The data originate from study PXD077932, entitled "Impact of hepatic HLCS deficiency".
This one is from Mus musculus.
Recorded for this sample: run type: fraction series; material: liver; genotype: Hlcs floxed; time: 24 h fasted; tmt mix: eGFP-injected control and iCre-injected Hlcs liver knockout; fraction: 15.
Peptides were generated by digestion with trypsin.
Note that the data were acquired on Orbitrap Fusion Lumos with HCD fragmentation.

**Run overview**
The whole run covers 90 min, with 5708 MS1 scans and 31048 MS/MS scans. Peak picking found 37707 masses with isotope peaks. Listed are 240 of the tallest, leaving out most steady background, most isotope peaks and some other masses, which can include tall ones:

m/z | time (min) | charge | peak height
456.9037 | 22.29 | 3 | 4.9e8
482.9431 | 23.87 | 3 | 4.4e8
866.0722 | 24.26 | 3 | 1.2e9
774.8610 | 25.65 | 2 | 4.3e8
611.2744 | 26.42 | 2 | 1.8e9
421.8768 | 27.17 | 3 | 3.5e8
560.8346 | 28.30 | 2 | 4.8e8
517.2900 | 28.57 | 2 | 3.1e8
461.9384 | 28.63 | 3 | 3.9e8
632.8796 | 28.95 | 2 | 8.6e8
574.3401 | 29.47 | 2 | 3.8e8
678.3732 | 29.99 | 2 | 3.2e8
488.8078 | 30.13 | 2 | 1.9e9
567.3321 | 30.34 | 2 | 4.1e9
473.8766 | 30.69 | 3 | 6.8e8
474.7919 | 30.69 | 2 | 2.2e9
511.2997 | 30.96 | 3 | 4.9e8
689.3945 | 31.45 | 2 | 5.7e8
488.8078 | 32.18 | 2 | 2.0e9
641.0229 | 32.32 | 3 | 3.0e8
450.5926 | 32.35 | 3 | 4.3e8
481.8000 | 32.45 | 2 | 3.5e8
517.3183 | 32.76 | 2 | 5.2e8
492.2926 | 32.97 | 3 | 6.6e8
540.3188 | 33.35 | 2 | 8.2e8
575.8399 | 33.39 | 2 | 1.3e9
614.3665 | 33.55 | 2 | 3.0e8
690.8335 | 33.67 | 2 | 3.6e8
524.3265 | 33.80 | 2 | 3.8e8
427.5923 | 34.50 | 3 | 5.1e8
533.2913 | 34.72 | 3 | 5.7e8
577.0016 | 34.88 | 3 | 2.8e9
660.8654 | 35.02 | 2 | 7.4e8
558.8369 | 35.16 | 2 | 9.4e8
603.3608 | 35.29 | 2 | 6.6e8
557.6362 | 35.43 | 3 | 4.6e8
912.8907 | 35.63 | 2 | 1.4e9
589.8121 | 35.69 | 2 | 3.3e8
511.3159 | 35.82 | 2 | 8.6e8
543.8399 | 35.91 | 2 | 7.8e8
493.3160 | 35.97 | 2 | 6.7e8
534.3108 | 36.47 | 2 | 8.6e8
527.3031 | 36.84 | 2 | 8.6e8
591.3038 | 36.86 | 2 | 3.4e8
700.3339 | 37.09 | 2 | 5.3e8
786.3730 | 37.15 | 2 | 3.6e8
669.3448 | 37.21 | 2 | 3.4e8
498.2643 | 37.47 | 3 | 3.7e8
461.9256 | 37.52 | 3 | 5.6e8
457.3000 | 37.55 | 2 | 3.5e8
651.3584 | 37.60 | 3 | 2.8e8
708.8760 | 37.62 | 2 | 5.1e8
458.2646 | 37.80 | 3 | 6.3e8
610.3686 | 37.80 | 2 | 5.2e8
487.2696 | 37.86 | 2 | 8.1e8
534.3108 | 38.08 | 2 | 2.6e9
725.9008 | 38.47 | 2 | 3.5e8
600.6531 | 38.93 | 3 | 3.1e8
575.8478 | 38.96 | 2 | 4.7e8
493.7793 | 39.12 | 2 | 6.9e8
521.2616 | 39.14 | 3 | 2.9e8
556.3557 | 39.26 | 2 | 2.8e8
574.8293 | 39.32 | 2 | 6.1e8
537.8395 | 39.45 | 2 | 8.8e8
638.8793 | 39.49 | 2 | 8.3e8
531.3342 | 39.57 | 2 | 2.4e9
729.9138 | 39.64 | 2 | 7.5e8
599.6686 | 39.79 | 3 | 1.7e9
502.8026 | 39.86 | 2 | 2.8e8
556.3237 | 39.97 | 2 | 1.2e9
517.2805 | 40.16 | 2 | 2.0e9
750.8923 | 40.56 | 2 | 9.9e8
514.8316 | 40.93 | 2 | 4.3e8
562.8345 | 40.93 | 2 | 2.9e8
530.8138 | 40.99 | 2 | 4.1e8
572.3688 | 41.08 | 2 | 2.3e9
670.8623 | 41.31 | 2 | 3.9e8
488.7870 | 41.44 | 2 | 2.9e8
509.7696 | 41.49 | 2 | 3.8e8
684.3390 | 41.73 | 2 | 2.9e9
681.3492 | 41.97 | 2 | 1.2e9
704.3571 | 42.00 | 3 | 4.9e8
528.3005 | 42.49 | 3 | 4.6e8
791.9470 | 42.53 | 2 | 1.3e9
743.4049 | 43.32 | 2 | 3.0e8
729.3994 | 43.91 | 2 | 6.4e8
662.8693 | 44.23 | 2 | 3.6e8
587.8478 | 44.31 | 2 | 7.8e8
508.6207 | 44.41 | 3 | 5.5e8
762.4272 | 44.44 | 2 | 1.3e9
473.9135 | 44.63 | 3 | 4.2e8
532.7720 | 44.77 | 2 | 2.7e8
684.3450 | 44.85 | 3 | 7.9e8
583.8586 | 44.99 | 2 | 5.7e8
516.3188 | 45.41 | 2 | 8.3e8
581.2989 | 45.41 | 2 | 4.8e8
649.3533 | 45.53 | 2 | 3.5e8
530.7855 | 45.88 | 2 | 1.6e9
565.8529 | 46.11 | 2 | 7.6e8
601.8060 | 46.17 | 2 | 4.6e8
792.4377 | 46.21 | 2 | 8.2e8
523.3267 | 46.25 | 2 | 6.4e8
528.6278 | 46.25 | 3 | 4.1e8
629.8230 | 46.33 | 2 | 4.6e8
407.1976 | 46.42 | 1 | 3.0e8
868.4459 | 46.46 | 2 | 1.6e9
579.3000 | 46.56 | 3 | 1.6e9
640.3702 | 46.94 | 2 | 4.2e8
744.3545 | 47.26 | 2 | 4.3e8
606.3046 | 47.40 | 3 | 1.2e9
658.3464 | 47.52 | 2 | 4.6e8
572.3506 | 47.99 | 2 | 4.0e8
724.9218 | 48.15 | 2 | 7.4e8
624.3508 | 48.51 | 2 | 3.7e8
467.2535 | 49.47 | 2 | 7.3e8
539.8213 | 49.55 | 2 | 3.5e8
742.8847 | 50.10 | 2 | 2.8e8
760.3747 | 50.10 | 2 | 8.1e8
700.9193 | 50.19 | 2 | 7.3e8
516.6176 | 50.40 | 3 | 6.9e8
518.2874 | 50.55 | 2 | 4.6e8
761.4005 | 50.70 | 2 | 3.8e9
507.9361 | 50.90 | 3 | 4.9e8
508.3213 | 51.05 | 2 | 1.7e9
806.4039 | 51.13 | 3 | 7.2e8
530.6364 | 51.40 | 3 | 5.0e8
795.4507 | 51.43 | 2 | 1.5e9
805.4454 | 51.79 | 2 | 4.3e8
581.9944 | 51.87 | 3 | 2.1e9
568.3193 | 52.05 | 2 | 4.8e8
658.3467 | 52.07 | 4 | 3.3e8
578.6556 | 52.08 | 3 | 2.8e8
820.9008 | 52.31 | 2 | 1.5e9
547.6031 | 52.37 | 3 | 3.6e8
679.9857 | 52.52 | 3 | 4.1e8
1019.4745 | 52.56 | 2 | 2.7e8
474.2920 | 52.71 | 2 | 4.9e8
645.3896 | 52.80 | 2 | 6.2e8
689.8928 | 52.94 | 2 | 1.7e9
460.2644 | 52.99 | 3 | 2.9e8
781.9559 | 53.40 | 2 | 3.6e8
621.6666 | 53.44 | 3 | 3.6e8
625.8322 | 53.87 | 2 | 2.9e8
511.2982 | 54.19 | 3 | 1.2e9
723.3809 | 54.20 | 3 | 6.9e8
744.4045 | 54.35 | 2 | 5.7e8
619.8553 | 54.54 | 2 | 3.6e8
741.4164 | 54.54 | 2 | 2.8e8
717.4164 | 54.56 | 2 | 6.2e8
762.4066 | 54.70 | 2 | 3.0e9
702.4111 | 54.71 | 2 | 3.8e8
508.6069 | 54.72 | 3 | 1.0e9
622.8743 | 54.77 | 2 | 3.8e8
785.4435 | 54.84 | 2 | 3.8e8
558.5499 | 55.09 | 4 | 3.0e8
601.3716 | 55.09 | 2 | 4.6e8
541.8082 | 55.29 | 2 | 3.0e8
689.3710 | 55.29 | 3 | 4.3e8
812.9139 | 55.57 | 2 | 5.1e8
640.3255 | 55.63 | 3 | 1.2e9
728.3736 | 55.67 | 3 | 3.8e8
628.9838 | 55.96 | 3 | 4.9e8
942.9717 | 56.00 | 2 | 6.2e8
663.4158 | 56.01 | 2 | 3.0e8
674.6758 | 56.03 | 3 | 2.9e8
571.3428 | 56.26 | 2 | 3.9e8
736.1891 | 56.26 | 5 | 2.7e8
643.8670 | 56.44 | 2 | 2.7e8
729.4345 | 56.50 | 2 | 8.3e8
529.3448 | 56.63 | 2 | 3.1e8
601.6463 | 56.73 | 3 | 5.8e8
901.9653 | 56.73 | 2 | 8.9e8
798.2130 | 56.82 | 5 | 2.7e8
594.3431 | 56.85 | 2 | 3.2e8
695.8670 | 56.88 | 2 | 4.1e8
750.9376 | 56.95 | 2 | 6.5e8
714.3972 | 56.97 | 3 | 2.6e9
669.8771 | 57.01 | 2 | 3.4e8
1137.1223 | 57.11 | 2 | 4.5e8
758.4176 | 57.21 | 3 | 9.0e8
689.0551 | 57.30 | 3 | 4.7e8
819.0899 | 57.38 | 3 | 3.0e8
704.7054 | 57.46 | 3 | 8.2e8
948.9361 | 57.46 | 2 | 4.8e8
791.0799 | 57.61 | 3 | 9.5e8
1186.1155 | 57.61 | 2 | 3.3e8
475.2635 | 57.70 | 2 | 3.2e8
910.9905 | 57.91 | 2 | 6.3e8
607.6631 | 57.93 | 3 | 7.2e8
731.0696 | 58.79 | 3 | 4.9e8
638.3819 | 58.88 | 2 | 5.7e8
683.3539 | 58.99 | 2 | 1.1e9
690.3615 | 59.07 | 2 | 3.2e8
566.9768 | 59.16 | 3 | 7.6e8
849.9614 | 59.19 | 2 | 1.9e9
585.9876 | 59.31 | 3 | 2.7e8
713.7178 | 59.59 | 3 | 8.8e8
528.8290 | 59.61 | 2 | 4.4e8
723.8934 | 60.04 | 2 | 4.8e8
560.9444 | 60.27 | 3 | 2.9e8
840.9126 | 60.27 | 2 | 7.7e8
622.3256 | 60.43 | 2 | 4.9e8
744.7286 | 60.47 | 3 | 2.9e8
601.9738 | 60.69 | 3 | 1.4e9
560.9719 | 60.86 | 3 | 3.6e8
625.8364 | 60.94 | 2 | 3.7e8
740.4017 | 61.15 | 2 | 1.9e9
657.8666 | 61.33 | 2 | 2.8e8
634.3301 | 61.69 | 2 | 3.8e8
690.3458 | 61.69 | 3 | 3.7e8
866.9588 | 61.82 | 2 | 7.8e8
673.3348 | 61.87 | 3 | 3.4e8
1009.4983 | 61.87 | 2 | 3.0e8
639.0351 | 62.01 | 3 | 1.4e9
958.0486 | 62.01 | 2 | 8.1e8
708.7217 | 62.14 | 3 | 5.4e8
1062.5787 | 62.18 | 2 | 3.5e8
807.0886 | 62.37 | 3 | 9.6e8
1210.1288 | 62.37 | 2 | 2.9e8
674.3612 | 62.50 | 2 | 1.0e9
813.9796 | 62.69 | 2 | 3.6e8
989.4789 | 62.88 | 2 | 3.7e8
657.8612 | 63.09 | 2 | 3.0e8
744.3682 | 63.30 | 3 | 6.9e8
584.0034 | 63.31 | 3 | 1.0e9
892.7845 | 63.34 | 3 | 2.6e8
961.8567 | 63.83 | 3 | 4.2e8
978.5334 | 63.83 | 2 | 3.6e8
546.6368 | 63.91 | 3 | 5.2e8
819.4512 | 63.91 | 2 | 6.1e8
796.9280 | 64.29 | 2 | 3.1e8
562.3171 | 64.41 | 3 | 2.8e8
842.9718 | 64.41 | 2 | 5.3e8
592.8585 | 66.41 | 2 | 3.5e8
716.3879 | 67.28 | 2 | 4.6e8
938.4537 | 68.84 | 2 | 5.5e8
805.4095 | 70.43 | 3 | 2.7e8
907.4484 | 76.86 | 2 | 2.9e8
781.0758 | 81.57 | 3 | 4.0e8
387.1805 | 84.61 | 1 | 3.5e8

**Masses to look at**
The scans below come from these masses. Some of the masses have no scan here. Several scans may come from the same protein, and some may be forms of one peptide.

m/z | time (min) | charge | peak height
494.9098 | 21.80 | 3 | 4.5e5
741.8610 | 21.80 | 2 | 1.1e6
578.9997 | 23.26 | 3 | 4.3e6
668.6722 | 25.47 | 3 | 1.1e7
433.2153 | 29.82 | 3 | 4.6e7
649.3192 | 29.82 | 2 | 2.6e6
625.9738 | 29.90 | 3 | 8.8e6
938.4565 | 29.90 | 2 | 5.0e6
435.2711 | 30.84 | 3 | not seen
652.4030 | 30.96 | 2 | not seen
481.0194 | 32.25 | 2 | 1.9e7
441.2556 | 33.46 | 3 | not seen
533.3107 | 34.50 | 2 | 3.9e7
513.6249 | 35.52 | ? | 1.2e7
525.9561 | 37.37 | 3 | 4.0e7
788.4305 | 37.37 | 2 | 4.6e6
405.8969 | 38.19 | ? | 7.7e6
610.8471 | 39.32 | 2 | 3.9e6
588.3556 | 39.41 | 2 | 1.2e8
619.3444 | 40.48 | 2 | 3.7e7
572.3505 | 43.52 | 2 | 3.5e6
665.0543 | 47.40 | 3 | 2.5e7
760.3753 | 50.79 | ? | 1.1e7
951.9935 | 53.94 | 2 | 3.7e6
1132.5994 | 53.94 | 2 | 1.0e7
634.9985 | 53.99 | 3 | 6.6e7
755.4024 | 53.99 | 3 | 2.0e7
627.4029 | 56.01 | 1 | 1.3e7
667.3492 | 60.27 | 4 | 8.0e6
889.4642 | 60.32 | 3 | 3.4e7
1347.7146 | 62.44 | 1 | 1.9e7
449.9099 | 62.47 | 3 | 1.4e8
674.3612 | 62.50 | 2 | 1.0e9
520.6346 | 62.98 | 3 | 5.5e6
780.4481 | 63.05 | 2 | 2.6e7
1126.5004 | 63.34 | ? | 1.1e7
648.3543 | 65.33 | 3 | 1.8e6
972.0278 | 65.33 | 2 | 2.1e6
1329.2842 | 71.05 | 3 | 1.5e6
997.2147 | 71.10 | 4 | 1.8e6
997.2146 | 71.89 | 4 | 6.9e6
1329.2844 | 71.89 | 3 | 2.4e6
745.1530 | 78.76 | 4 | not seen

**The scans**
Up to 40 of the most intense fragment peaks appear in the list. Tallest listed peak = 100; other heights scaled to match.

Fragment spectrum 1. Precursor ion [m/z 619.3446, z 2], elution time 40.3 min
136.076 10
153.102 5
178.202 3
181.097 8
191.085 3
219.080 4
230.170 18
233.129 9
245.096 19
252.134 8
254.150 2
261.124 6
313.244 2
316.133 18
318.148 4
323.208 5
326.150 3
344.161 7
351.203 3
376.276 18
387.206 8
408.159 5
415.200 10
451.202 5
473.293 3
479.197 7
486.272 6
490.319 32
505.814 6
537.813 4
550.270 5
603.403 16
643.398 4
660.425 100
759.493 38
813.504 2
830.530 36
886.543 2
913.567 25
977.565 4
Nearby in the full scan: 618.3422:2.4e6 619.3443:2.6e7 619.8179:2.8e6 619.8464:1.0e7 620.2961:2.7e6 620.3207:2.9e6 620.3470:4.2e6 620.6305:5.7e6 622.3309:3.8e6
Best hit: [+42.0106]-MALNYINK[+229.1629] (likely, 65%)
Labelled peaks:
136.076 → imm Y
230.170 → whole tag
245.096 → b2
376.276 → y1
473.293 → y2-NH3
490.319 → y2
603.403 → y3

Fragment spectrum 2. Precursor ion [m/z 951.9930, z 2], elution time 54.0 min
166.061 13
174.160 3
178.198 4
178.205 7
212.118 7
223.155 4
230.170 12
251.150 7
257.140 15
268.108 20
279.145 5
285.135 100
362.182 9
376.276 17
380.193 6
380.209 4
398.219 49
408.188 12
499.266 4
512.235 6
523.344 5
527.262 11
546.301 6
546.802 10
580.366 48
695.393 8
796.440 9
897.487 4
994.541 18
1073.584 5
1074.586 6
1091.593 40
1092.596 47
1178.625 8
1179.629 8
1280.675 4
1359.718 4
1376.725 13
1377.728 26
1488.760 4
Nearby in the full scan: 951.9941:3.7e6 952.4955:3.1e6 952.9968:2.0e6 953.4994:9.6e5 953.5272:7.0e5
Best hit: FHLEPTSPPTTDGFK[+229.1629] (confident, 99%)
Labelled peaks:
223.155 → int HL-CO
230.170 → whole tag
251.150 → int HL
257.140 → a2
285.135 → b2
362.182 → int HLE-H2O
376.276 → y1
380.193 → int HLE
380.209 → b3-H2O
398.219 → b3
499.266 → a4
512.235 → int PPTTD
523.344 → y2
527.262 → b4
546.301 → y8(2+)
580.366 → y3
695.393 → y4
796.440 → y5
897.487 → y6
994.541 → y7
1073.584 → y8-H2O
1074.586 → y8-H2O M+1
1091.593 → y8
1092.596 → y8 M+1
1178.625 → y9
1179.629 → y9 M+1
1376.725 → y11

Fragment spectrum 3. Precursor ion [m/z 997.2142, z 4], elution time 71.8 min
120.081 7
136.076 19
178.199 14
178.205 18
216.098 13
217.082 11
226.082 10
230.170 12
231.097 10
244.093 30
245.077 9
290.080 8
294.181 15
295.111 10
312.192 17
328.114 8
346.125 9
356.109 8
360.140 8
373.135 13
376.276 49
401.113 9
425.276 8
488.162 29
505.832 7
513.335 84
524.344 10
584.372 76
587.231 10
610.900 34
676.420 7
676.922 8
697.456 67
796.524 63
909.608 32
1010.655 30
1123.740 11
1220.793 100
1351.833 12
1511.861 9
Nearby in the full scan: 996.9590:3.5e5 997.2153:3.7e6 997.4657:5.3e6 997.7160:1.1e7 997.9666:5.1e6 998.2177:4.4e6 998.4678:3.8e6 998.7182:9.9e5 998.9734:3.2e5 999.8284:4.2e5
Best hit: NEEDVGAGDQGLM[+15.9949]FGYATDETEEC[+57.0215]MPLTIVLAHK[+229.1629] (probable, 90%)
Labelled peaks:
120.081 → imm F
136.076 → imm Y
216.098 → a2
217.082 → int TD
226.082 → b2-H2O
230.170 → whole tag
231.097 → int ET
244.093 → b2
245.077 → int ED
290.080 → int EC[+57.0215]
294.181 → int PLT-H2O
295.111 → int M[+15.9949]F
312.192 → int PLT
328.114 → int TDE-H2O
346.125 → int TDE
356.109 → b3-NH3
360.140 → int ETE
373.135 → b3
376.276 → y1
425.276 → int PLTI
488.162 → b4
505.832 → y7(2+)
513.335 → y2
524.344 → int PLTIV
584.372 → y3
587.231 → b5
610.900 → y9(2+)
676.420 → y10(2+)
676.922 → y10(2+) M+1
697.456 → y4
796.524 → y5
909.608 → y6
1010.655 → y7
1123.740 → y8
1220.793 → y9
1351.833 → y10
1511.861 → y11

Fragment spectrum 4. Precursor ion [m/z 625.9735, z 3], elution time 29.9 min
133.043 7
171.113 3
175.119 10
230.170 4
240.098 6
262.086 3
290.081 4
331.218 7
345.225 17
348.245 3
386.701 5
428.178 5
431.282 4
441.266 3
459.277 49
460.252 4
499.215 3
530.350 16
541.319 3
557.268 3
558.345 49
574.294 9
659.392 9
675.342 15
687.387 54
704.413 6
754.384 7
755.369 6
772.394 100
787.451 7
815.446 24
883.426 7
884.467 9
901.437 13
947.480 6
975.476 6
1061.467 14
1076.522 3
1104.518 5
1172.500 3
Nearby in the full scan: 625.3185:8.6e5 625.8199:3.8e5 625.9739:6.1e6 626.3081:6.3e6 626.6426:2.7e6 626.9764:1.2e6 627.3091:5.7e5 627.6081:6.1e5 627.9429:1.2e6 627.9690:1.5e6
Best hit: [+229.1629]-TQVEQC[+57.0215]EPTNDAVR (confident, 99%)
Labelled peaks:
133.043 → imm C(cam)
171.113 → int AV
175.119 → y1
230.170 → whole tag
262.086 → int C[+57.0215]E-CO
290.081 → int C[+57.0215]E
331.218 → b1
345.225 → y3
386.701 → y7(2+)
428.178 → int PTND
431.282 → a2
441.266 → b2-H2O
459.277 → b2
460.252 → y4
499.215 → int PTNDA
530.350 → a3
541.319 → b3-NH3
557.268 → y5-NH3
558.345 → b3
574.294 → y5
659.392 → a4
675.342 → y6
687.387 → b4
754.384 → y7-H2O
755.369 → y7-NH3
772.394 → y7
787.451 → a5
815.446 → b5
883.426 → y8-H2O
901.437 → y8
947.480 → a6
975.476 → b6
1061.467 → y9
1076.522 → a7
1104.518 → b7
1172.500 → y10-NH3

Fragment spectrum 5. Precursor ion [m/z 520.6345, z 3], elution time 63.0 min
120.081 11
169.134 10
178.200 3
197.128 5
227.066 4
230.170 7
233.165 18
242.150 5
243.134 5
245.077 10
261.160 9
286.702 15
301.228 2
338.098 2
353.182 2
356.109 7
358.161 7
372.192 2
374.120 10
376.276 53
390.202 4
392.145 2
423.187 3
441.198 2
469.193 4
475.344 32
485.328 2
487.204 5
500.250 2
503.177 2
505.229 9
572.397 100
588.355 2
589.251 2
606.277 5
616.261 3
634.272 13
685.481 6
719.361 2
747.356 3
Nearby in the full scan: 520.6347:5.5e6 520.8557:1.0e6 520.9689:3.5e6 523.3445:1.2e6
Best hit: FIEDELQIPVK[+229.1629] (confident, 99%)
Labelled peaks:
120.081 → imm F
169.134 → int PV-CO
197.128 → int PV
227.066 → int ED-H2O
230.170 → whole tag
233.165 → a2
242.150 → int LQ
243.134 → int IE
245.077 → int ED
261.160 → b2
286.702 → y3(2+)
356.109 → int EDE-H2O
358.161 → int IED
372.192 → b3-H2O
374.120 → int EDE
376.276 → y1
390.202 → b3
475.344 → y2
487.204 → int IEDE
505.229 → b4
572.397 → y3
606.277 → a5
616.261 → b5-H2O
634.272 → b5
685.481 → y4
719.361 → a6
747.356 → b6

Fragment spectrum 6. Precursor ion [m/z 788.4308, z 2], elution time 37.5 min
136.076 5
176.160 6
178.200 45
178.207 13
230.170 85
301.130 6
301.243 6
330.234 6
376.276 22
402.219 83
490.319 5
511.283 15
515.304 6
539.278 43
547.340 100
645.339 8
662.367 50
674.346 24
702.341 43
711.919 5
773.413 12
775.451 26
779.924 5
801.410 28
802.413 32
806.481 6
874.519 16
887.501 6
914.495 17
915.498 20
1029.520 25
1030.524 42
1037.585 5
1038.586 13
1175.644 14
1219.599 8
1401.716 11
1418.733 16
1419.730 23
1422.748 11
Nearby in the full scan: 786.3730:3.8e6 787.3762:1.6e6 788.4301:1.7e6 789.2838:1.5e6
Best hit: [+229.1629]-GDHYVLN[+0.9840]GNK[+229.1629] (confident, 99%)
Labelled peaks:
136.076 → imm Y
230.170 → whole tag
301.130 → int HY
376.276 → y1
402.219 → b2
490.319 → y2
511.283 → a3
539.278 → b3
547.340 → y3
645.339 → y9(2+)
662.367 → y4
674.346 → a4
702.341 → b4
773.413 → a5
775.451 → y5
779.924 → precursor-NH3(2+)
801.410 → b5
874.519 → y6
914.495 → b6
915.498 → b6 M+1
1029.520 → b7
1037.585 → y7

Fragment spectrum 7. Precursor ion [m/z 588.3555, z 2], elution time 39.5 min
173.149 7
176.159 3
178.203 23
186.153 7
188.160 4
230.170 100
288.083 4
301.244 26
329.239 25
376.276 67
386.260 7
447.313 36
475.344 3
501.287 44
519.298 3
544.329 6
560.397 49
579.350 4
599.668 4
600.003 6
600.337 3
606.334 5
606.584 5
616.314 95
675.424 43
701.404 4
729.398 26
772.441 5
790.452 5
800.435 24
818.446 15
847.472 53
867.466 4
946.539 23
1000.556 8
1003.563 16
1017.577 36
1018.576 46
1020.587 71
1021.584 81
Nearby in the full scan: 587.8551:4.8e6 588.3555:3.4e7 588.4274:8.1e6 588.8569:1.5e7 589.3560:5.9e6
Best hit: [+229.1629]-VGDDIAK[+229.1629] (confident, 99%)
Labelled peaks:
230.170 → whole tag
288.083 → int GDD
301.244 → a1
329.239 → b1
376.276 → y1
386.260 → b2
447.313 → y2
501.287 → b3
560.397 → y3
579.350 → precursor-H2O(2+)
616.314 → b4
675.424 → y4
701.404 → a5
729.398 → b5
772.441 → y5-H2O
790.452 → y5
800.435 → b6
847.472 → y6

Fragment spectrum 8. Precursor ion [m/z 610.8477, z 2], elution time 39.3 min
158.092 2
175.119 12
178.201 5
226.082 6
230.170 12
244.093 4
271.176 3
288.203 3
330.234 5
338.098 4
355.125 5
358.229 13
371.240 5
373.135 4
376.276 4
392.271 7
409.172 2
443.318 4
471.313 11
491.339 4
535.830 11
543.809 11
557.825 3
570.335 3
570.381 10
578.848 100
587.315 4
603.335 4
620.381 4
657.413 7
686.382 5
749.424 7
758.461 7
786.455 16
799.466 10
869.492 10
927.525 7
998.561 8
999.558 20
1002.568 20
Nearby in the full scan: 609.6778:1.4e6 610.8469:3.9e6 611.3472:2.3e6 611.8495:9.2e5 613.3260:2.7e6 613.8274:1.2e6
Best hit: [+229.1629]-QIVSEM[+15.9949]LR (confident, 99%)
Labelled peaks:
158.092 → y1-NH3
175.119 → y1
230.170 → whole tag
271.176 → y2-NH3
288.203 → y2
330.234 → a1
358.229 → b1
371.240 → y3-CH4SO
443.318 → a2
471.313 → b2
570.381 → b3
578.848 → precursor-CH4SO(2+)
587.315 → y5-CH4SO
657.413 → b4
686.382 → y6-CH4SO
758.461 → a5
786.455 → b5
799.466 → y7-CH4SO
869.492 → b6-CH4SO

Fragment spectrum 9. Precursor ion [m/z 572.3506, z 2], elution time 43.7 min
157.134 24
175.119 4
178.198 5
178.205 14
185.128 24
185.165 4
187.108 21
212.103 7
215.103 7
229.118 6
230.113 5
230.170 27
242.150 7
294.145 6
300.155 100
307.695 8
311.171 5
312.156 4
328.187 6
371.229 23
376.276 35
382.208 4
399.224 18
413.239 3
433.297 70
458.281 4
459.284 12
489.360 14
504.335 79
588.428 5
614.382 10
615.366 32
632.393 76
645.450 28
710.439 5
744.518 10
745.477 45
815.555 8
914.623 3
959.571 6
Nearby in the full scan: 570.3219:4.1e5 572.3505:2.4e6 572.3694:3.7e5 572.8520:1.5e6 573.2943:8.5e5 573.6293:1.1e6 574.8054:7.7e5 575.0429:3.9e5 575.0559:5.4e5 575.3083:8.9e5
Best hit: ALDVIQAGK[+229.1629] (confident, 99%)
Labelled peaks:
157.134 → a2
185.128 → b2
187.108 → int DV-CO
215.103 → int DV
229.118 → int LD
230.170 → whole tag
242.150 → int IQ
300.155 → b3
328.187 → int LDV
371.229 → a4
376.276 → y1
399.224 → b4
433.297 → y2
504.335 → y3
614.382 → y4-H2O
615.366 → y4-NH3
632.393 → y4
745.477 → y5
959.571 → y7

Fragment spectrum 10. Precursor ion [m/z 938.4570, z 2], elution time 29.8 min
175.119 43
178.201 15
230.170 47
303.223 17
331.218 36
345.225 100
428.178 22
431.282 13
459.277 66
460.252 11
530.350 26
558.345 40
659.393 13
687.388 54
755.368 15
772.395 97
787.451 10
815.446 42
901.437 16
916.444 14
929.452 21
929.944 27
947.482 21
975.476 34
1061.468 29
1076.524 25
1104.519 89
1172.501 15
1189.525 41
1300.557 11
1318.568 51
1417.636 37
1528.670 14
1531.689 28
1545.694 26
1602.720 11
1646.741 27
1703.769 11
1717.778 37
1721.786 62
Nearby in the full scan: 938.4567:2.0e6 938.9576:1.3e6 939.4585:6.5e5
Same neutral mass as scan 4, at another charge and at about the same time. Shared peaks include scan 4's b6, b7, y1, y3, y4, y7, y8 and y9.
Best hit: [+229.1629]-TQVEQC[+57.0215]EPTNDAVR (confident, 99%)
Labelled peaks:
175.119 → y1
230.170 → whole tag
303.223 → a1
331.218 → b1
345.225 → y3
428.178 → int PTND
431.282 → a2
459.277 → b2
460.252 → y4
530.350 → a3
558.345 → b3
659.393 → a4
687.388 → b4
755.368 → y7-NH3
772.395 → y7
787.451 → a5
815.446 → b5
901.437 → y8
929.452 → precursor-H2O(2+)
929.944 → precursor-NH3(2+)
947.482 → a6
975.476 → b6
1061.468 → y9
1076.524 → a7
1104.519 → b7
1172.501 → y10-NH3
1189.525 → y10
1300.557 → y11-H2O
1318.568 → y11
1417.636 → y12
1528.670 → y13-NH3
1531.689 → b11
1545.694 → y13
1602.720 → b12

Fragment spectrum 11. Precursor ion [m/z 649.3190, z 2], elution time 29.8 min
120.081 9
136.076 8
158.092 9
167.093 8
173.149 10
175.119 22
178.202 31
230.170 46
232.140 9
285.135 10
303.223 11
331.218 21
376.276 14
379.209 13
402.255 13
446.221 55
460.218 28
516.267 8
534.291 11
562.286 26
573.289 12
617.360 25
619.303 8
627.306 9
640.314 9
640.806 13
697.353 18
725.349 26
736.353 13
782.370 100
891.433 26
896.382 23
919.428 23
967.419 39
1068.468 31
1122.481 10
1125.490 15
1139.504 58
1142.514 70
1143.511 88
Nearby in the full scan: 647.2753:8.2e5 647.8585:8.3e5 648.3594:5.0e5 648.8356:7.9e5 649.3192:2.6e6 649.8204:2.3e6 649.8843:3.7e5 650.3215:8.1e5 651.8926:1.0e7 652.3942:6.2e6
Best hit: [+229.1629]-TAC[+57.0215]YGHFGR (confident, 99%)
Labelled peaks:
120.081 → imm F
136.076 → imm Y
158.092 → y1-NH3
175.119 → y1
230.170 → whole tag
232.140 → y2
285.135 → int HF
303.223 → a1
331.218 → b1
379.209 → y3
402.255 → b2
460.218 → b6(2+)
516.267 → y4
534.291 → a3
562.286 → b3
573.289 → y5
640.314 → precursor-H2O(2+)
640.806 → precursor-NH3(2+)
697.353 → a4
725.349 → b4
736.353 → y6
782.370 → b5
891.433 → a6
896.382 → y7
919.428 → b6
967.419 → y8

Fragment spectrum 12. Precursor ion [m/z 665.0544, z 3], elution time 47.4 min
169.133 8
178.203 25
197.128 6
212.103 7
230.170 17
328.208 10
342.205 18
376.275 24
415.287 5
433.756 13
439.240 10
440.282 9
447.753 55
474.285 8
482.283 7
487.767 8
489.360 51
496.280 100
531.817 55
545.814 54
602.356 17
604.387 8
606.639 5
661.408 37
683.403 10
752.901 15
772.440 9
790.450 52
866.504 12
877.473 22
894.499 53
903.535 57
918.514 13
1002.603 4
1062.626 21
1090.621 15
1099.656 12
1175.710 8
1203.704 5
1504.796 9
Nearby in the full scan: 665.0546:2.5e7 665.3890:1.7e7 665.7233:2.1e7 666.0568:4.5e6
Best hit: [+229.1629]-ARPEPNPVIEGDLK[+229.1629] (confident, 99%)
Labelled peaks:
169.133 → int PV-CO
197.128 → int PV
212.103 → int PN
230.170 → whole tag
342.205 → b4(2+)
376.275 → y1
439.240 → b6-NH3(2+)
440.282 → b2-NH3
447.753 → b6(2+)
487.767 → b7-NH3(2+)
489.360 → y2
496.280 → b7(2+)
545.814 → b8(2+)
602.356 → b9(2+)
604.387 → y3
661.408 → y4
683.403 → b4
752.901 → b12(2+)
772.440 → y5-H2O
790.450 → y5
866.504 → a6
877.473 → b6-NH3
894.499 → b6
903.535 → y6
1002.603 → y7
1062.626 → a8
1090.621 → b8
1099.656 → y8
1175.710 → a9
1203.704 → b9
1504.796 → b12

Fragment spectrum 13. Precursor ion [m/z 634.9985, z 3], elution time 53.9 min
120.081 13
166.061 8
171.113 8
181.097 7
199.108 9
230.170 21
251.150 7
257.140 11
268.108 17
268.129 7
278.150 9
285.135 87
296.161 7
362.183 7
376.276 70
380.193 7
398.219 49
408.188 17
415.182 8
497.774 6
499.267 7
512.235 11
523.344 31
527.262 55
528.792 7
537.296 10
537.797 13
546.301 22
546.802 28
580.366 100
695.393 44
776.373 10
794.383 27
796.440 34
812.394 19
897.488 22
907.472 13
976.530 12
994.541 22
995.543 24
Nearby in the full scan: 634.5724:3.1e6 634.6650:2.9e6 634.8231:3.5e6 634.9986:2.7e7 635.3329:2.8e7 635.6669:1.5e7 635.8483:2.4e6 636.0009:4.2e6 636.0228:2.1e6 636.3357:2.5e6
The same neutral mass as scan 2, in a different charge state and at about the same time. The peaks in common include scan 2's y1, y2, y3, y4, y5, y6, y7 and y8(2+).
Best hit: FHLEPTSPPTTDGFK[+229.1629] (confident, 99%)
Labelled peaks:
120.081 → imm F
171.113 → int PT-CO
181.097 → int PT-H2O
199.108 → int PT
230.170 → whole tag
251.150 → int HL
257.140 → a2
278.150 → int PPT-H2O
285.135 → b2
296.161 → int PPT
362.183 → int HLE-H2O
376.276 → y1
380.193 → int HLE
398.219 → b3
415.182 → int EPTS
497.774 → y7(2+)
499.267 → a4
512.235 → int PPTTD
523.344 → y2
527.262 → b4
537.296 → y8-H2O(2+)
537.797 → y8-H2O(2+) M+1
546.301 → y8(2+)
546.802 → y8(2+) M+1
580.366 → y3
695.393 → y4
794.383 → b7-H2O
796.440 → y5
812.394 → b7
897.488 → y6
976.530 → y7-H2O
994.541 → y7
995.543 → y7 M+1

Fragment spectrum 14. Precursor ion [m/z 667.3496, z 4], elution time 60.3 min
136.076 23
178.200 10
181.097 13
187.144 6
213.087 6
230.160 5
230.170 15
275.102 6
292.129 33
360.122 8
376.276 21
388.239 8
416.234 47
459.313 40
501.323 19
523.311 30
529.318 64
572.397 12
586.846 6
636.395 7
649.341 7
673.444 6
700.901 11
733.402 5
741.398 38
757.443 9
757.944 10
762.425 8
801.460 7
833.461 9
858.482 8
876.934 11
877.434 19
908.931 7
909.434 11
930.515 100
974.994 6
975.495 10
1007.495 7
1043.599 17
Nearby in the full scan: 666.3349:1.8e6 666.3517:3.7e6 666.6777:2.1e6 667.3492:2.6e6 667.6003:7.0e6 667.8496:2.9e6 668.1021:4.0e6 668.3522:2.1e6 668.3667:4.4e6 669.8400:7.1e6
Best hit: [+229.1629]-GEIPDM[+15.9949]NSILDRDDLTIM[+15.9949]K[+229.1629] (probable, 90%)
Labelled peaks:
230.170 → whole tag
360.122 → int PDM[+15.9949]
376.276 → y1
388.239 → a2
416.234 → b2
459.313 → y2-CH4SO
501.323 → a3
523.311 → y2
529.318 → b3
572.397 → y3-CH4SO
636.395 → y3
673.444 → y4-CH4SO
741.398 → b5
908.931 → b14(2+)
909.434 → b14(2+) M+1

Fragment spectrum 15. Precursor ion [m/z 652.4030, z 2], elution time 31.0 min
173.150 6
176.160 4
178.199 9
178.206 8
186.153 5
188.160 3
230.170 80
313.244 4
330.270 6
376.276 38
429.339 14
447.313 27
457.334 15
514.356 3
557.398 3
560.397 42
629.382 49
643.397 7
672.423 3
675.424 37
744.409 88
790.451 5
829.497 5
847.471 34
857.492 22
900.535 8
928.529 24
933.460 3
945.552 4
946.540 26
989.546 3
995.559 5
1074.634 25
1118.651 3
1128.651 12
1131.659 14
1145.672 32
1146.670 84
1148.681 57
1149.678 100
Relative to scan 7, this peptide measures about 128.10 Da heavier. The peaks in common include scan 7's y1, y2, y3, y4, y5 and y6. Shifted by that mass: that scan's b1 to 457.334 (b2 here), b2 to 514.356 (b3 here), b3 to 629.382 (b4 here), b4 to 744.409 (b5 here), b5 to 857.492 (b6 here).
Best hit: K[+229.1629]VGDDIAK[+229.1629] (likely, 70%); else [+229.1629]-KVGDDIAK[+229.1629] (unlikely, 25%)
Labelled peaks, taking the likeliest candidate:
230.170 → whole tag
330.270 → a1
376.276 → y1
429.339 → a2
447.313 → y2
457.334 → b2
514.356 → b3
560.397 → y3
629.382 → b4
643.397 → precursor-H2O(2+)
675.424 → y4
744.409 → b5
790.451 → y5
829.497 → a6
847.471 → y6
857.492 → b6
900.535 → a7
928.529 → b7
946.540 → y7

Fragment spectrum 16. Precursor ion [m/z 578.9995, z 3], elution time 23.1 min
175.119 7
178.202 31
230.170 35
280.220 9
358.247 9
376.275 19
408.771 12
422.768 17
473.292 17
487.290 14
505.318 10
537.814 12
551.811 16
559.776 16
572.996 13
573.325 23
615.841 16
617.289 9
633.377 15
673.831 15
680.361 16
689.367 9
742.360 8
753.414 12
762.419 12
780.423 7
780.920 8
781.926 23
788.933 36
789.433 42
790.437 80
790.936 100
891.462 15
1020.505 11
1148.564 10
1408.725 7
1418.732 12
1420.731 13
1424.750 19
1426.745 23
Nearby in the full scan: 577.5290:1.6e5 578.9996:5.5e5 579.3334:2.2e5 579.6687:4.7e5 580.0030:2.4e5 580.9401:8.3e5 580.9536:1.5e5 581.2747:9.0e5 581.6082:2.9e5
Best hit: [+229.1629]-K[+229.1629]QEEEQEK[+229.1629] (confident, 99%)
Labelled peaks:
230.170 → whole tag
358.247 → b2(2+)
376.275 → y1
422.768 → b3(2+)
487.290 → b4(2+)
505.318 → y2
551.811 → b5(2+)
572.996 → precursor-H2O(3+)
573.325 → precursor-NH3(3+)
615.841 → b6(2+)
633.377 → y3
680.361 → b7(2+)
762.419 → y4
891.462 → y5
1020.505 → y6
1148.564 → y7

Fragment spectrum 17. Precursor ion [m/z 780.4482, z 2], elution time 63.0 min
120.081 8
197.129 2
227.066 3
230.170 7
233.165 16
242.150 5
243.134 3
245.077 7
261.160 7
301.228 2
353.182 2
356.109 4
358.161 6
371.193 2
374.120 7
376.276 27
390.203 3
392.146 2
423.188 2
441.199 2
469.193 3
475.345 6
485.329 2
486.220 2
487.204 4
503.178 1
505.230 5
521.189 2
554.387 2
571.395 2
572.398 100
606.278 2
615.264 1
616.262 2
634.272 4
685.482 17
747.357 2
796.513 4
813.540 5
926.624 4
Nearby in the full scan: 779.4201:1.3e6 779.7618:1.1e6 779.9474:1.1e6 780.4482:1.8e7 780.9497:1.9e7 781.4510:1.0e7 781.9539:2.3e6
Same neutral mass as scan 5, in a different charge state and at about the same time. Shared peaks include that scan's b3, b4, b5, b6, y1, y2, y3 and y4.
Best hit: FIEDELQIPVK[+229.1629] (confident, 99%)
Labelled peaks:
120.081 → imm F
197.129 → int PV
227.066 → int ED-H2O
230.170 → whole tag
233.165 → a2
242.150 → int LQ
243.134 → int IE
245.077 → int ED
261.160 → b2
353.182 → int ELQ-H2O
356.109 → int EDE-H2O
358.161 → int IED
371.193 → int ELQ
374.120 → int EDE
376.276 → y1
390.203 → b3
475.345 → y2
486.220 → int DELQ
487.204 → int IEDE
505.230 → b4
554.387 → y3-H2O
572.398 → y3
606.278 → a5
616.262 → b5-H2O
634.272 → b5
685.482 → y4
747.357 → b6
796.513 → y5-NH3
813.540 → y5
926.624 → y6

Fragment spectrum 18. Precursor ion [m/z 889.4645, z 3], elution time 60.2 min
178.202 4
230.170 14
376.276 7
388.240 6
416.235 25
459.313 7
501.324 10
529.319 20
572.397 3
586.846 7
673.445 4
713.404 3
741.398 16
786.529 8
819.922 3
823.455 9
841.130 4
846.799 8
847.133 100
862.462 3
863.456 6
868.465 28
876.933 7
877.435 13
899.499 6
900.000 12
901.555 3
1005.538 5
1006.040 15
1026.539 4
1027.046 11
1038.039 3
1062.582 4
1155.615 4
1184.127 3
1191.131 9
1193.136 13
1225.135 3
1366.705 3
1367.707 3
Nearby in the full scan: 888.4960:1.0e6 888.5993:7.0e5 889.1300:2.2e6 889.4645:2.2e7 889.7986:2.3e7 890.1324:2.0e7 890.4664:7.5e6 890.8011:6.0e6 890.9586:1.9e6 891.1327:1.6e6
Same neutral mass as scan 14, in a different charge state and at about the same time. The peaks in common include scan 14's b2, b3, b5 and y1.
Best hit: [+229.1629]-GEIPDM[+15.9949]NSILDRDDLTIM[+15.9949]K[+229.1629] (possible, 60%)
Labelled peaks:
230.170 → whole tag
376.276 → y1
388.240 → a2
416.235 → b2
459.313 → y2-CH4SO
501.324 → a3
529.319 → b3
572.397 → y3-CH4SO
673.445 → y4-CH4SO
713.404 → a5
741.398 → b5
786.529 → y5-CH4SO
901.555 → y6-CH4SO
1062.582 → y7-H2O
1366.705 → b11-CH4SO
1367.707 → b11-CH4SO M+1

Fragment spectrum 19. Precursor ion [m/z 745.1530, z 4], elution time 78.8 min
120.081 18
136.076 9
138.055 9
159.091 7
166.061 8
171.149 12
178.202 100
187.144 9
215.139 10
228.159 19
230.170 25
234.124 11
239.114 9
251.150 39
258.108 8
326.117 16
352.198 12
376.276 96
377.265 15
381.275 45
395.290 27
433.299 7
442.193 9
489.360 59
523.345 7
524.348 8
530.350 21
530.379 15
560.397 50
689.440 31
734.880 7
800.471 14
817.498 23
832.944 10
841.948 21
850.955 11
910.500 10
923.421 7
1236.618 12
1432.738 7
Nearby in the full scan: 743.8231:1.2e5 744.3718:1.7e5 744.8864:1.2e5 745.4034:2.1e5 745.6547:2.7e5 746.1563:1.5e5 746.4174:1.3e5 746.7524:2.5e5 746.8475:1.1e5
Best hit: IHTIVISVQHNEDITLEAM[+15.9949]QEALK[+229.1629] (probable, 90%)
Labelled peaks:
187.144 → int TI-CO
215.139 → int TI
230.170 → whole tag
239.114 → int HT
251.150 → b2
258.108 → int QE
352.198 → b3
376.276 → y1
489.360 → y2
560.397 → y3
689.440 → y4
734.880 → b13-H2O(2+)
800.471 → y5-NH3
817.498 → y5
841.948 → b15-H2O(2+)
850.955 → b15(2+)
1236.618 → b22-NH3(2+)

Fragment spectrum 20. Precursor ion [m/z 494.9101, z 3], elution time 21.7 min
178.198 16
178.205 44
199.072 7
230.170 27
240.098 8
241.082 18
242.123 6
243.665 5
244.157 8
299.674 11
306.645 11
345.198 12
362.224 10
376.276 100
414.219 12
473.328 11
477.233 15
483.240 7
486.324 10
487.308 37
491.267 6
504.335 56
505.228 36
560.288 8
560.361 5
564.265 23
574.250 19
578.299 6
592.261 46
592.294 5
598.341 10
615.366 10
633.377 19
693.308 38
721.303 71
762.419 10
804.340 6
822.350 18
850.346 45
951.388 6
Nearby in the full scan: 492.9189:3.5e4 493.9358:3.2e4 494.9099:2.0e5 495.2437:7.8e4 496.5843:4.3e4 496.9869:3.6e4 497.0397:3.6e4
Best hit: [+229.1629]-DC[+57.0215]SEEEQK[+229.1629] (confident, 99%)
Labelled peaks:
230.170 → whole tag
244.157 → y2-NH3(2+)
345.198 → b1
376.276 → y1
477.233 → a2
486.324 → y2-H2O
487.308 → y2-NH3
504.335 → y2
505.228 → b2
564.265 → a3
574.250 → b3-H2O
592.261 → b3
615.366 → y3-H2O
633.377 → y3
693.308 → a4
721.303 → b4
762.419 → y4
822.350 → a5
850.346 → b5

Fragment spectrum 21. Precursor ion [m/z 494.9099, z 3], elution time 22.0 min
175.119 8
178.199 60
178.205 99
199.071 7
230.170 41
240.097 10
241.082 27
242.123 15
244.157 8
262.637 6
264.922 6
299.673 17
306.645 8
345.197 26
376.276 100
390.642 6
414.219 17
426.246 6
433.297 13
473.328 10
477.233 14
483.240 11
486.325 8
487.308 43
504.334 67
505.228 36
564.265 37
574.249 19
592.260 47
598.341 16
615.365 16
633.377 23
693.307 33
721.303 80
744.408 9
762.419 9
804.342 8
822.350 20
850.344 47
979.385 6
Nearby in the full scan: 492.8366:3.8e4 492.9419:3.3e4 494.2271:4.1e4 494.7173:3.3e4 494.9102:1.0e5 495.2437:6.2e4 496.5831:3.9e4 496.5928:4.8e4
Same precursor as scan 20 and at about the same time. Recurring here: scan 20's b2, b3, b4, b5, y1, y2, y3 and y4.
Best hit: [+229.1629]-DC[+57.0215]SEEEQK[+229.1629] (confident, 99%)
Labelled peaks:
230.170 → whole tag
244.157 → y2-NH3(2+)
345.197 → b1
376.276 → y1
477.233 → a2
486.325 → y2-H2O
487.308 → y2-NH3
504.334 → y2
505.228 → b2
564.265 → a3
574.249 → b3-H2O
592.260 → b3
615.365 → y3-H2O
633.377 → y3
693.307 → a4
721.303 → b4
744.408 → y4-H2O
762.419 → y4
822.350 → a5
850.344 → b5
979.385 → b6

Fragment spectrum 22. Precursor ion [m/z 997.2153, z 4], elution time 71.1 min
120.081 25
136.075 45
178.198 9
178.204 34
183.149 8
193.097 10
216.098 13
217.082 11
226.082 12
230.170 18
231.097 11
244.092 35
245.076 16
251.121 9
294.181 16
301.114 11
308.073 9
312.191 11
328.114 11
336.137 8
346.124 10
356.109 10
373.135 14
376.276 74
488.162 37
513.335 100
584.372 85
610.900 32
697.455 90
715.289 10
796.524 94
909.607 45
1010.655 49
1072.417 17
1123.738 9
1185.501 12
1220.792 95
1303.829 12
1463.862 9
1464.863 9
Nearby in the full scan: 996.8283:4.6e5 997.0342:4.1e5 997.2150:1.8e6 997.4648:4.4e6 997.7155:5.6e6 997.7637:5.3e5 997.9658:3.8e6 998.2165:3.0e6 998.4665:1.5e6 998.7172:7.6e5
Best hit: NEEDVGAGDQGLMFGYATDETEEC[+57.0215]M[+15.9949]PLTIVLAHK[+229.1629] (possible, 45%); else NEEDVGAGDQGLM[+15.9949]FGYATDETEEC[+57.0215]MPLTIVLAHK[+229.1629] (possible, 40%)
Labelled peaks, taking the likeliest candidate:
120.081 → imm F
136.075 → imm Y
216.098 → a2
217.082 → int TD
226.082 → b2-H2O
230.170 → whole tag
231.097 → int ET
244.092 → b2
245.076 → int ED
294.181 → int PLT-H2O
301.114 → int GDQ
308.073 → int C[+57.0215]M[+15.9949]
312.191 → int PLT
328.114 → int TDE-H2O
336.137 → int MFG
346.124 → int TDE
356.109 → b3-NH3
373.135 → b3
376.276 → y1
488.162 → b4
513.335 → y2
584.372 → y3
610.900 → y9(2+)
697.455 → y4
715.289 → b7
796.524 → y5
909.607 → y6
1010.655 → y7
1072.417 → b11
1123.738 → y8
1185.501 → b12
1220.792 → y9
1303.829 → y10-CH4SO
1463.862 → y11-CH4SO
1464.863 → y11-CH4SO M+1

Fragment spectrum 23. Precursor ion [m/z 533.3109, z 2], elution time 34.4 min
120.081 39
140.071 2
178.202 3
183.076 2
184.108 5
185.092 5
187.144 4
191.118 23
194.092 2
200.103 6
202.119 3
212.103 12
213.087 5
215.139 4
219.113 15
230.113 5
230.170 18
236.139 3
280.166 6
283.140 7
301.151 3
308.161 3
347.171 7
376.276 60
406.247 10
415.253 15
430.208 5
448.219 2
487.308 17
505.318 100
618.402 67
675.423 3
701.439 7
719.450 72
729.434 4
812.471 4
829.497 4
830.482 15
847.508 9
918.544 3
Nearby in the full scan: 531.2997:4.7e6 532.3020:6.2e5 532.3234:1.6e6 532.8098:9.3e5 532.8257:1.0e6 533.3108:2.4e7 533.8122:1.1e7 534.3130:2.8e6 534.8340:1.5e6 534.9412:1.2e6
Best hit: FAQTLEK[+229.1629] (confident, 99%)
Labelled peaks:
120.081 → imm F
187.144 → int TL-CO
191.118 → a2
200.103 → int AQ
202.119 → int QT-CO
212.103 → int QT-H2O
215.139 → int TL
219.113 → b2
230.113 → int QT
230.170 → whole tag
283.140 → int AQT-H2O
301.151 → int AQT
347.171 → b3
376.276 → y1
415.253 → y5-H2O(2+)
430.208 → b4-H2O
448.219 → b4
487.308 → y2-H2O
505.318 → y2
618.402 → y3
701.439 → y4-H2O
719.450 → y4
829.497 → y5-H2O
830.482 → y5-NH3
847.508 → y5
918.544 → y6

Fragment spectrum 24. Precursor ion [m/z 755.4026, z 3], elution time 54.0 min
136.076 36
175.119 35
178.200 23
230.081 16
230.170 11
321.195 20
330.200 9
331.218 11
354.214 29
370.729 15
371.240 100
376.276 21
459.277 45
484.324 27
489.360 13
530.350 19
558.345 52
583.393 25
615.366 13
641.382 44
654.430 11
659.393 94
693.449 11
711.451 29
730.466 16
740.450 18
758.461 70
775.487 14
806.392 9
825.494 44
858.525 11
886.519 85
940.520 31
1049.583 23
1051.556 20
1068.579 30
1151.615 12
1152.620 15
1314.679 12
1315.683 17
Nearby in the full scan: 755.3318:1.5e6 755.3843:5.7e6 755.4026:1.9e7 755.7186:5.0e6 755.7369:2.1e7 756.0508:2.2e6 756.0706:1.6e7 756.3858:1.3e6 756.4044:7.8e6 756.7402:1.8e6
Best hit: [+229.1629]-TQVTVQYM[+15.9949]QDNGAVIPVR (confident, 99%)
Labelled peaks:
136.076 → imm Y
175.119 → y1
230.170 → whole tag
331.218 → b1
354.214 → y3-NH3
371.240 → y3
459.277 → b2
484.324 → y4
530.350 → a3
558.345 → b3
583.393 → y5
641.382 → b4-H2O
654.430 → y6
659.393 → b4
711.451 → y7
730.466 → a5
740.450 → b5-H2O
758.461 → b5
825.494 → y8
858.525 → a6
886.519 → b6
940.520 → y9
1049.583 → b7
1051.556 → y10-NH3
1068.579 → y10
1151.615 → y11-CH4SO
1152.620 → y11-CH4SO M+1
1314.679 → y12-CH4SO
1315.683 → y12-CH4SO M+1

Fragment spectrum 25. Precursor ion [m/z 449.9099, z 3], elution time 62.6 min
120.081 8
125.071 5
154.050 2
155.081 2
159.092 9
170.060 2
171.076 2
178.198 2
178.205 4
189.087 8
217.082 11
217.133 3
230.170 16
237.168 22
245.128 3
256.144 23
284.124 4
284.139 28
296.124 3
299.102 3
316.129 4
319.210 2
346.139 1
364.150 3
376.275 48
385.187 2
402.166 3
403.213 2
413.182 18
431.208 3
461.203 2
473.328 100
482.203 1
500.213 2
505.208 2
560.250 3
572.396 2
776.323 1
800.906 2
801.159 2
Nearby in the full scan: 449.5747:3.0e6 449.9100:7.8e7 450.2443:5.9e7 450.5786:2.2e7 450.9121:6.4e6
Best hit: SEFPWEVPK[+229.1629] (confident, 99%)
Labelled peaks:
120.081 → imm F
159.092 → imm W
189.087 → a2
217.082 → b2
217.133 → int FP-CO
230.170 → whole tag
237.168 → y2(2+)
245.128 → int FP
256.144 → int PW-CO
284.139 → int PW
316.129 → int WE
346.139 → b3-H2O
364.150 → b3
376.275 → y1
413.182 → int PWE
431.208 → int FPW
461.203 → b4
473.328 → y2
560.250 → int EFPW
572.396 → y3
776.323 → b6

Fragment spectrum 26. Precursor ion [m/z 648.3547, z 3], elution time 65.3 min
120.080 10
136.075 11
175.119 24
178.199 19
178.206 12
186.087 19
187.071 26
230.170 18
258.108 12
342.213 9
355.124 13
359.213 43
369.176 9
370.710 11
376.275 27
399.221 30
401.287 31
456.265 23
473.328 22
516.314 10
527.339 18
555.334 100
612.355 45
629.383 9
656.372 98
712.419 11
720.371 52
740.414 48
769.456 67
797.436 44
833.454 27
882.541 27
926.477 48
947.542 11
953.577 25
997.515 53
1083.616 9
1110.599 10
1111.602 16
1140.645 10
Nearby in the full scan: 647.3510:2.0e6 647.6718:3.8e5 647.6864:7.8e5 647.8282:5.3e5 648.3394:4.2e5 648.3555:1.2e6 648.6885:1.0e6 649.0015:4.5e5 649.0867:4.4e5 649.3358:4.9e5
Best hit: [+229.1629]-EPVGQGEALLGM[+15.9949]DLLR (confident, 99%)
Labelled peaks:
175.119 → y1
186.087 → int GQ
187.071 → int GE
230.170 → whole tag
258.108 → int GEA
359.213 → b1
401.287 → y3
456.265 → b2
516.314 → y4
527.339 → a3
555.334 → b3
612.355 → b4
656.372 → y6-CH4SO
712.419 → a5
720.371 → y6
740.414 → b5
769.456 → y7-CH4SO
797.436 → b6
833.454 → y7
882.541 → y8-CH4SO
926.477 → b7
953.577 → y9-CH4SO
997.515 → b8
1110.599 → b9

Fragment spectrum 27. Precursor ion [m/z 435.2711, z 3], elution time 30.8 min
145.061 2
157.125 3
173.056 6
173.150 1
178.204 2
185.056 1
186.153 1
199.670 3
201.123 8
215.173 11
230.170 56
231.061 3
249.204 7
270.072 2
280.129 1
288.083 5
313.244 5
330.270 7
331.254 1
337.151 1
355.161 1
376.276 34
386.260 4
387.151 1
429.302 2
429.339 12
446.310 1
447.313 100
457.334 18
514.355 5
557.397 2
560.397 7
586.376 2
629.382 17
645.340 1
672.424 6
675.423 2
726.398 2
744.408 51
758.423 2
Relative to scan 7, the neutral mass is about 128.10 Da heavier. The peaks in common include scan 7's y1, y2, y3 and y4. Moved by the same mass: that scan's b1 to 457.334 (b2 here), b2 to 514.355 (b3 here), b3 to 629.382 (b4 here), b4 to 744.408 (b5 here).
Best hit: K[+229.1629]VGDDIAK[+229.1629] (probable, 90%)
Labelled peaks:
145.061 → int GD-CO
173.056 → int GD
230.170 → whole tag
231.061 → int DD
288.083 → int GDD
330.270 → a1
376.276 → y1
387.151 → int VGDD
429.302 → y2-H2O
429.339 → a2
447.313 → y2
457.334 → b2
514.355 → b3
560.397 → y3
629.382 → b4
675.423 → y4
726.398 → b5-H2O
744.408 → b5

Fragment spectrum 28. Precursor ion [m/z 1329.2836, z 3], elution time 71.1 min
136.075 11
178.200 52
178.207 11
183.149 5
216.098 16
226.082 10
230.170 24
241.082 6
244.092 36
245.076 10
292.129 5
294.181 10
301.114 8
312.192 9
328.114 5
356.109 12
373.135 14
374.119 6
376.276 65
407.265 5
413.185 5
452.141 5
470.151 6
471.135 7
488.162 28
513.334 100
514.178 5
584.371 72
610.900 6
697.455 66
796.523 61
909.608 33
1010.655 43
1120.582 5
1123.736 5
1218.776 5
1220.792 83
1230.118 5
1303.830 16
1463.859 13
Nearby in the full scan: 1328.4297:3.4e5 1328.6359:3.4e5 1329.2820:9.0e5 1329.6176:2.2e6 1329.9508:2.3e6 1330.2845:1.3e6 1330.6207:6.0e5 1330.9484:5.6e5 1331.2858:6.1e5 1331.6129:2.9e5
The same neutral mass as scan 3, at another charge. Recurring here: that scan's y3, y4, y5, y6, y7, y8, y9 and y9(2+).
Best hit: NEEDVGAGDQGLM[+15.9949]FGYATDETEEC[+57.0215]MPLTIVLAHK[+229.1629] (possible, 60%); else NEEDVGAGDQGLMFGYATDETEEC[+57.0215]M[+15.9949]PLTIVLAHK[+229.1629] (unlikely, 30%)
Labelled peaks, taking the likeliest candidate:
136.075 → imm Y
216.098 → a2
226.082 → b2-H2O
230.170 → whole tag
244.092 → b2
245.076 → int ED
292.129 → int GYA
294.181 → int PLT-H2O
301.114 → int GDQ
312.192 → int PLT
356.109 → b3-NH3
373.135 → b3
374.119 → int EED
376.276 → y1
470.151 → b4-H2O
471.135 → b4-NH3
488.162 → b4
513.334 → y2
584.371 → y3
610.900 → y9(2+)
697.455 → y4
796.523 → y5
909.608 → y6
1010.655 → y7
1123.736 → y8
1220.792 → y9

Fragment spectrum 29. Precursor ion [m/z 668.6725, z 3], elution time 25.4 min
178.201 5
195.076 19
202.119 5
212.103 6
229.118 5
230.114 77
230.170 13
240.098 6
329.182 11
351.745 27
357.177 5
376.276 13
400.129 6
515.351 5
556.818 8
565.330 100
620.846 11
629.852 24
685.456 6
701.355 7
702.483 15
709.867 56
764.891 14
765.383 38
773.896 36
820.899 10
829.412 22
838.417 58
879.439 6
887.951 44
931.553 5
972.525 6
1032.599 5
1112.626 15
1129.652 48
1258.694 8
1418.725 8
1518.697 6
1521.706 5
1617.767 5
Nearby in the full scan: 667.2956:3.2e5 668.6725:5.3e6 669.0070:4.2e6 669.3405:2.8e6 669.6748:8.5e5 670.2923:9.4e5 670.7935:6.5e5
Best hit: TQVEQC[+57.0215]EPTNDAVRK[+229.1629] (confident, 99%)
Labelled peaks:
202.119 → a2
212.103 → b2-H2O
229.118 → int VE
230.114 → b2
230.170 → whole tag
329.182 → b3
351.745 → y4(2+)
357.177 → int QVE
376.276 → y1
515.351 → y2-NH3
556.818 → y8-NH3(2+)
565.330 → y8(2+)
620.846 → y9-H2O(2+)
629.852 → y9(2+)
685.456 → y4-NH3
701.355 → y10-NH3(2+)
702.483 → y4
709.867 → y10(2+)
764.891 → y11-H2O(2+)
765.383 → y11-NH3(2+)
773.896 → y11(2+)
829.412 → y12-H2O(2+)
838.417 → y12(2+)
879.439 → y13-NH3(2+)
887.951 → y13(2+)
931.553 → y6
1032.599 → y7
1112.626 → y8-NH3
1129.652 → y8
1258.694 → y9
1418.725 → y10

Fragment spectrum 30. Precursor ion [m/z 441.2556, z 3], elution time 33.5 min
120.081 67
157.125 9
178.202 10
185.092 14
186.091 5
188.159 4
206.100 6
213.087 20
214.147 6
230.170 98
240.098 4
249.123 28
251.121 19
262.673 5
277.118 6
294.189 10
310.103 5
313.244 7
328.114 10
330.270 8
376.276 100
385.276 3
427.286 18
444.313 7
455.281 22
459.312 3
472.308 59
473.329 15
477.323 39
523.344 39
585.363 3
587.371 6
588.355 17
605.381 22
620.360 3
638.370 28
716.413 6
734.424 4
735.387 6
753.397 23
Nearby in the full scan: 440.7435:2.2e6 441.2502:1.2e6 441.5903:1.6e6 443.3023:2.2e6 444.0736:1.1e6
Best hit: K[+229.1629]NPDDFK[+229.1629] (likely, 80%); else [+229.1629]-KNPDDFK[+229.1629] (unlikely, 10%)
Labelled peaks, taking the likeliest candidate:
120.081 → imm F
185.092 → int PD-CO
213.087 → int PD
230.170 → whole tag
328.114 → int PDD
330.270 → a1
376.276 → y1
444.313 → a2
455.281 → b2-NH3
472.308 → b2
523.344 → y2
620.360 → y3-H2O
638.370 → y3
735.387 → y4-H2O
753.397 → y4

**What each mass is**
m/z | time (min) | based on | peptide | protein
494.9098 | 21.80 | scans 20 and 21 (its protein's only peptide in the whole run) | [+229.1629]-DC[+57.0215]SEEEQK[+229.1629] | Mindy3 (rests on one peptide)
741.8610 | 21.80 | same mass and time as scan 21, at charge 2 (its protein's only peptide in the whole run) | [+229.1629]-DC[+57.0215]SEEEQK[+229.1629] | Mindy3 (rests on one peptide)
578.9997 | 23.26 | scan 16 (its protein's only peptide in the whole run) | [+229.1629]-K[+229.1629]QEEEQEK[+229.1629] | Rtf1 (rests on one peptide)
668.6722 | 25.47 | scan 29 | TQVEQC[+57.0215]EPTNDAVRK[+229.1629] | Gys2
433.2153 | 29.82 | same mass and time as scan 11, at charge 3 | [+229.1629]-TAC[+57.0215]YGHFGR | Mat1a
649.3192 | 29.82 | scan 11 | [+229.1629]-TAC[+57.0215]YGHFGR | Mat1a
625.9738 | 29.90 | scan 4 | [+229.1629]-TQVEQC[+57.0215]EPTNDAVR | Gys2
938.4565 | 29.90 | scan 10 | [+229.1629]-TQVEQC[+57.0215]EPTNDAVR | Gys2
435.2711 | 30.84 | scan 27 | K[+229.1629]VGDDIAK[+229.1629] | Rpl12
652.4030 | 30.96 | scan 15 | K[+229.1629]VGDDIAK[+229.1629] (site uncertain) | Rpl12
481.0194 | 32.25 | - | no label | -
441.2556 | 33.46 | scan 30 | K[+229.1629]NPDDFK[+229.1629] (site uncertain) | Ap2a1
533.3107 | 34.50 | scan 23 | FAQTLEK[+229.1629] | Idh2
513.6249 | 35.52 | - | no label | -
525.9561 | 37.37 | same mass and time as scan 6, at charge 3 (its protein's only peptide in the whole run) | [+229.1629]-GDHYVLN[+0.9840]GNK[+229.1629] | Ivd (rests on one peptide)
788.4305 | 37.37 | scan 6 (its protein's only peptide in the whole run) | [+229.1629]-GDHYVLN[+0.9840]GNK[+229.1629] | Ivd (rests on one peptide)
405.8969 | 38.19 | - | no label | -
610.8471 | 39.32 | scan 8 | [+229.1629]-QIVSEM[+15.9949]LR | Ap2a1
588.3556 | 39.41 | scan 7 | [+229.1629]-VGDDIAK[+229.1629] | Rpl12
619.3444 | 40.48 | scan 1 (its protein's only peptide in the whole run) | [+42.0106]-MALNYINK[+229.1629] (uncertain) | Vmn1r189, if the peptide is right (rests on one peptide)
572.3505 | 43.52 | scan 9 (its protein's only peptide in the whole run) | ALDVIQAGK[+229.1629] | Dnajc8 (rests on one peptide)
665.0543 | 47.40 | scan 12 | [+229.1629]-ARPEPNPVIEGDLK[+229.1629] | Ndufa8
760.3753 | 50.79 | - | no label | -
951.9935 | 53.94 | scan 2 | FHLEPTSPPTTDGFK[+229.1629] | Gys2
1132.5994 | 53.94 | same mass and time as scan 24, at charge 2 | [+229.1629]-TQVTVQYM[+15.9949]QDNGAVIPVR | Mat1a
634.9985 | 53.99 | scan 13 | FHLEPTSPPTTDGFK[+229.1629] | Gys2
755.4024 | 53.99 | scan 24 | [+229.1629]-TQVTVQYM[+15.9949]QDNGAVIPVR | Mat1a
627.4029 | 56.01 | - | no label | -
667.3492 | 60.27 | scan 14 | [+229.1629]-GEIPDM[+15.9949]NSILDRDDLTIM[+15.9949]K[+229.1629] | Gys2
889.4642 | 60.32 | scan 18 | [+229.1629]-GEIPDM[+15.9949]NSILDRDDLTIM[+15.9949]K[+229.1629] (uncertain) | Gys2, if the peptide is right
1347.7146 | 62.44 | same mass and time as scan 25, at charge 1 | SEFPWEVPK[+229.1629] | Mat1a
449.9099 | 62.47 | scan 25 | SEFPWEVPK[+229.1629] | Mat1a
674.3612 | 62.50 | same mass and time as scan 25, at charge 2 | SEFPWEVPK[+229.1629] | Mat1a
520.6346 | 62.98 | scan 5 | FIEDELQIPVK[+229.1629] | Adss2
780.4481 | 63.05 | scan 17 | FIEDELQIPVK[+229.1629] | Adss2
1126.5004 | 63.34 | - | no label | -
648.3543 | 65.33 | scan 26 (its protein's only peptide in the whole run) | [+229.1629]-EPVGQGEALLGM[+15.9949]DLLR | Scrn2 (rests on one peptide)
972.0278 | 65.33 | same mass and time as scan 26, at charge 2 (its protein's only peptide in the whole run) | [+229.1629]-EPVGQGEALLGM[+15.9949]DLLR | Scrn2 (rests on one peptide)
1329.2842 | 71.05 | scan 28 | NEEDVGAGDQGLM[+15.9949]FGYATDETEEC[+57.0215]MPLTIVLAHK[+229.1629] (site uncertain) | Mat1a
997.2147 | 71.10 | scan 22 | NEEDVGAGDQGLMFGYATDETEEC[+57.0215]M[+15.9949]PLTIVLAHK[+229.1629] (site uncertain) | Mat1a
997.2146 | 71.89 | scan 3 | NEEDVGAGDQGLM[+15.9949]FGYATDETEEC[+57.0215]MPLTIVLAHK[+229.1629] | Mat1a
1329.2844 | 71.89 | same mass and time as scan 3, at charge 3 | NEEDVGAGDQGLM[+15.9949]FGYATDETEEC[+57.0215]MPLTIVLAHK[+229.1629] | Mat1a
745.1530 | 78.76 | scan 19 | IHTIVISVQHNEDITLEAM[+15.9949]QEALK[+229.1629] | Mat1a

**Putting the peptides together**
- Scans 2, 4, 10, 13, 14 and 29: 4 peptides of Glycogen [starch] synthase, liver (Gys2, Q8VCB3). These scans cover residues 76-90, 411-429 and 621-635 of its 704 residues. Scan 18 may belong here too.
- Scans 3, 11, 19, 22, 24, 25 and 28: 5 peptides of S-adenosylmethionine synthase isoform type-1 (Mat1a, Q91X83). These scans cover residues 127-160, 183-224 and 375-392 of its 396 residues.
- Scans 7, 15 and 27: 2 peptides of Large ribosomal subunit protein uL11 (Rpl12, P35979). These scans cover residues 41-48 of its 165 residues.
- Scans 8 and 30: 2 peptides of AP-2 complex subunit alpha-1 (Ap2a1, P17426). These scans cover residues 217-223 and 404-411 of its 977 residues.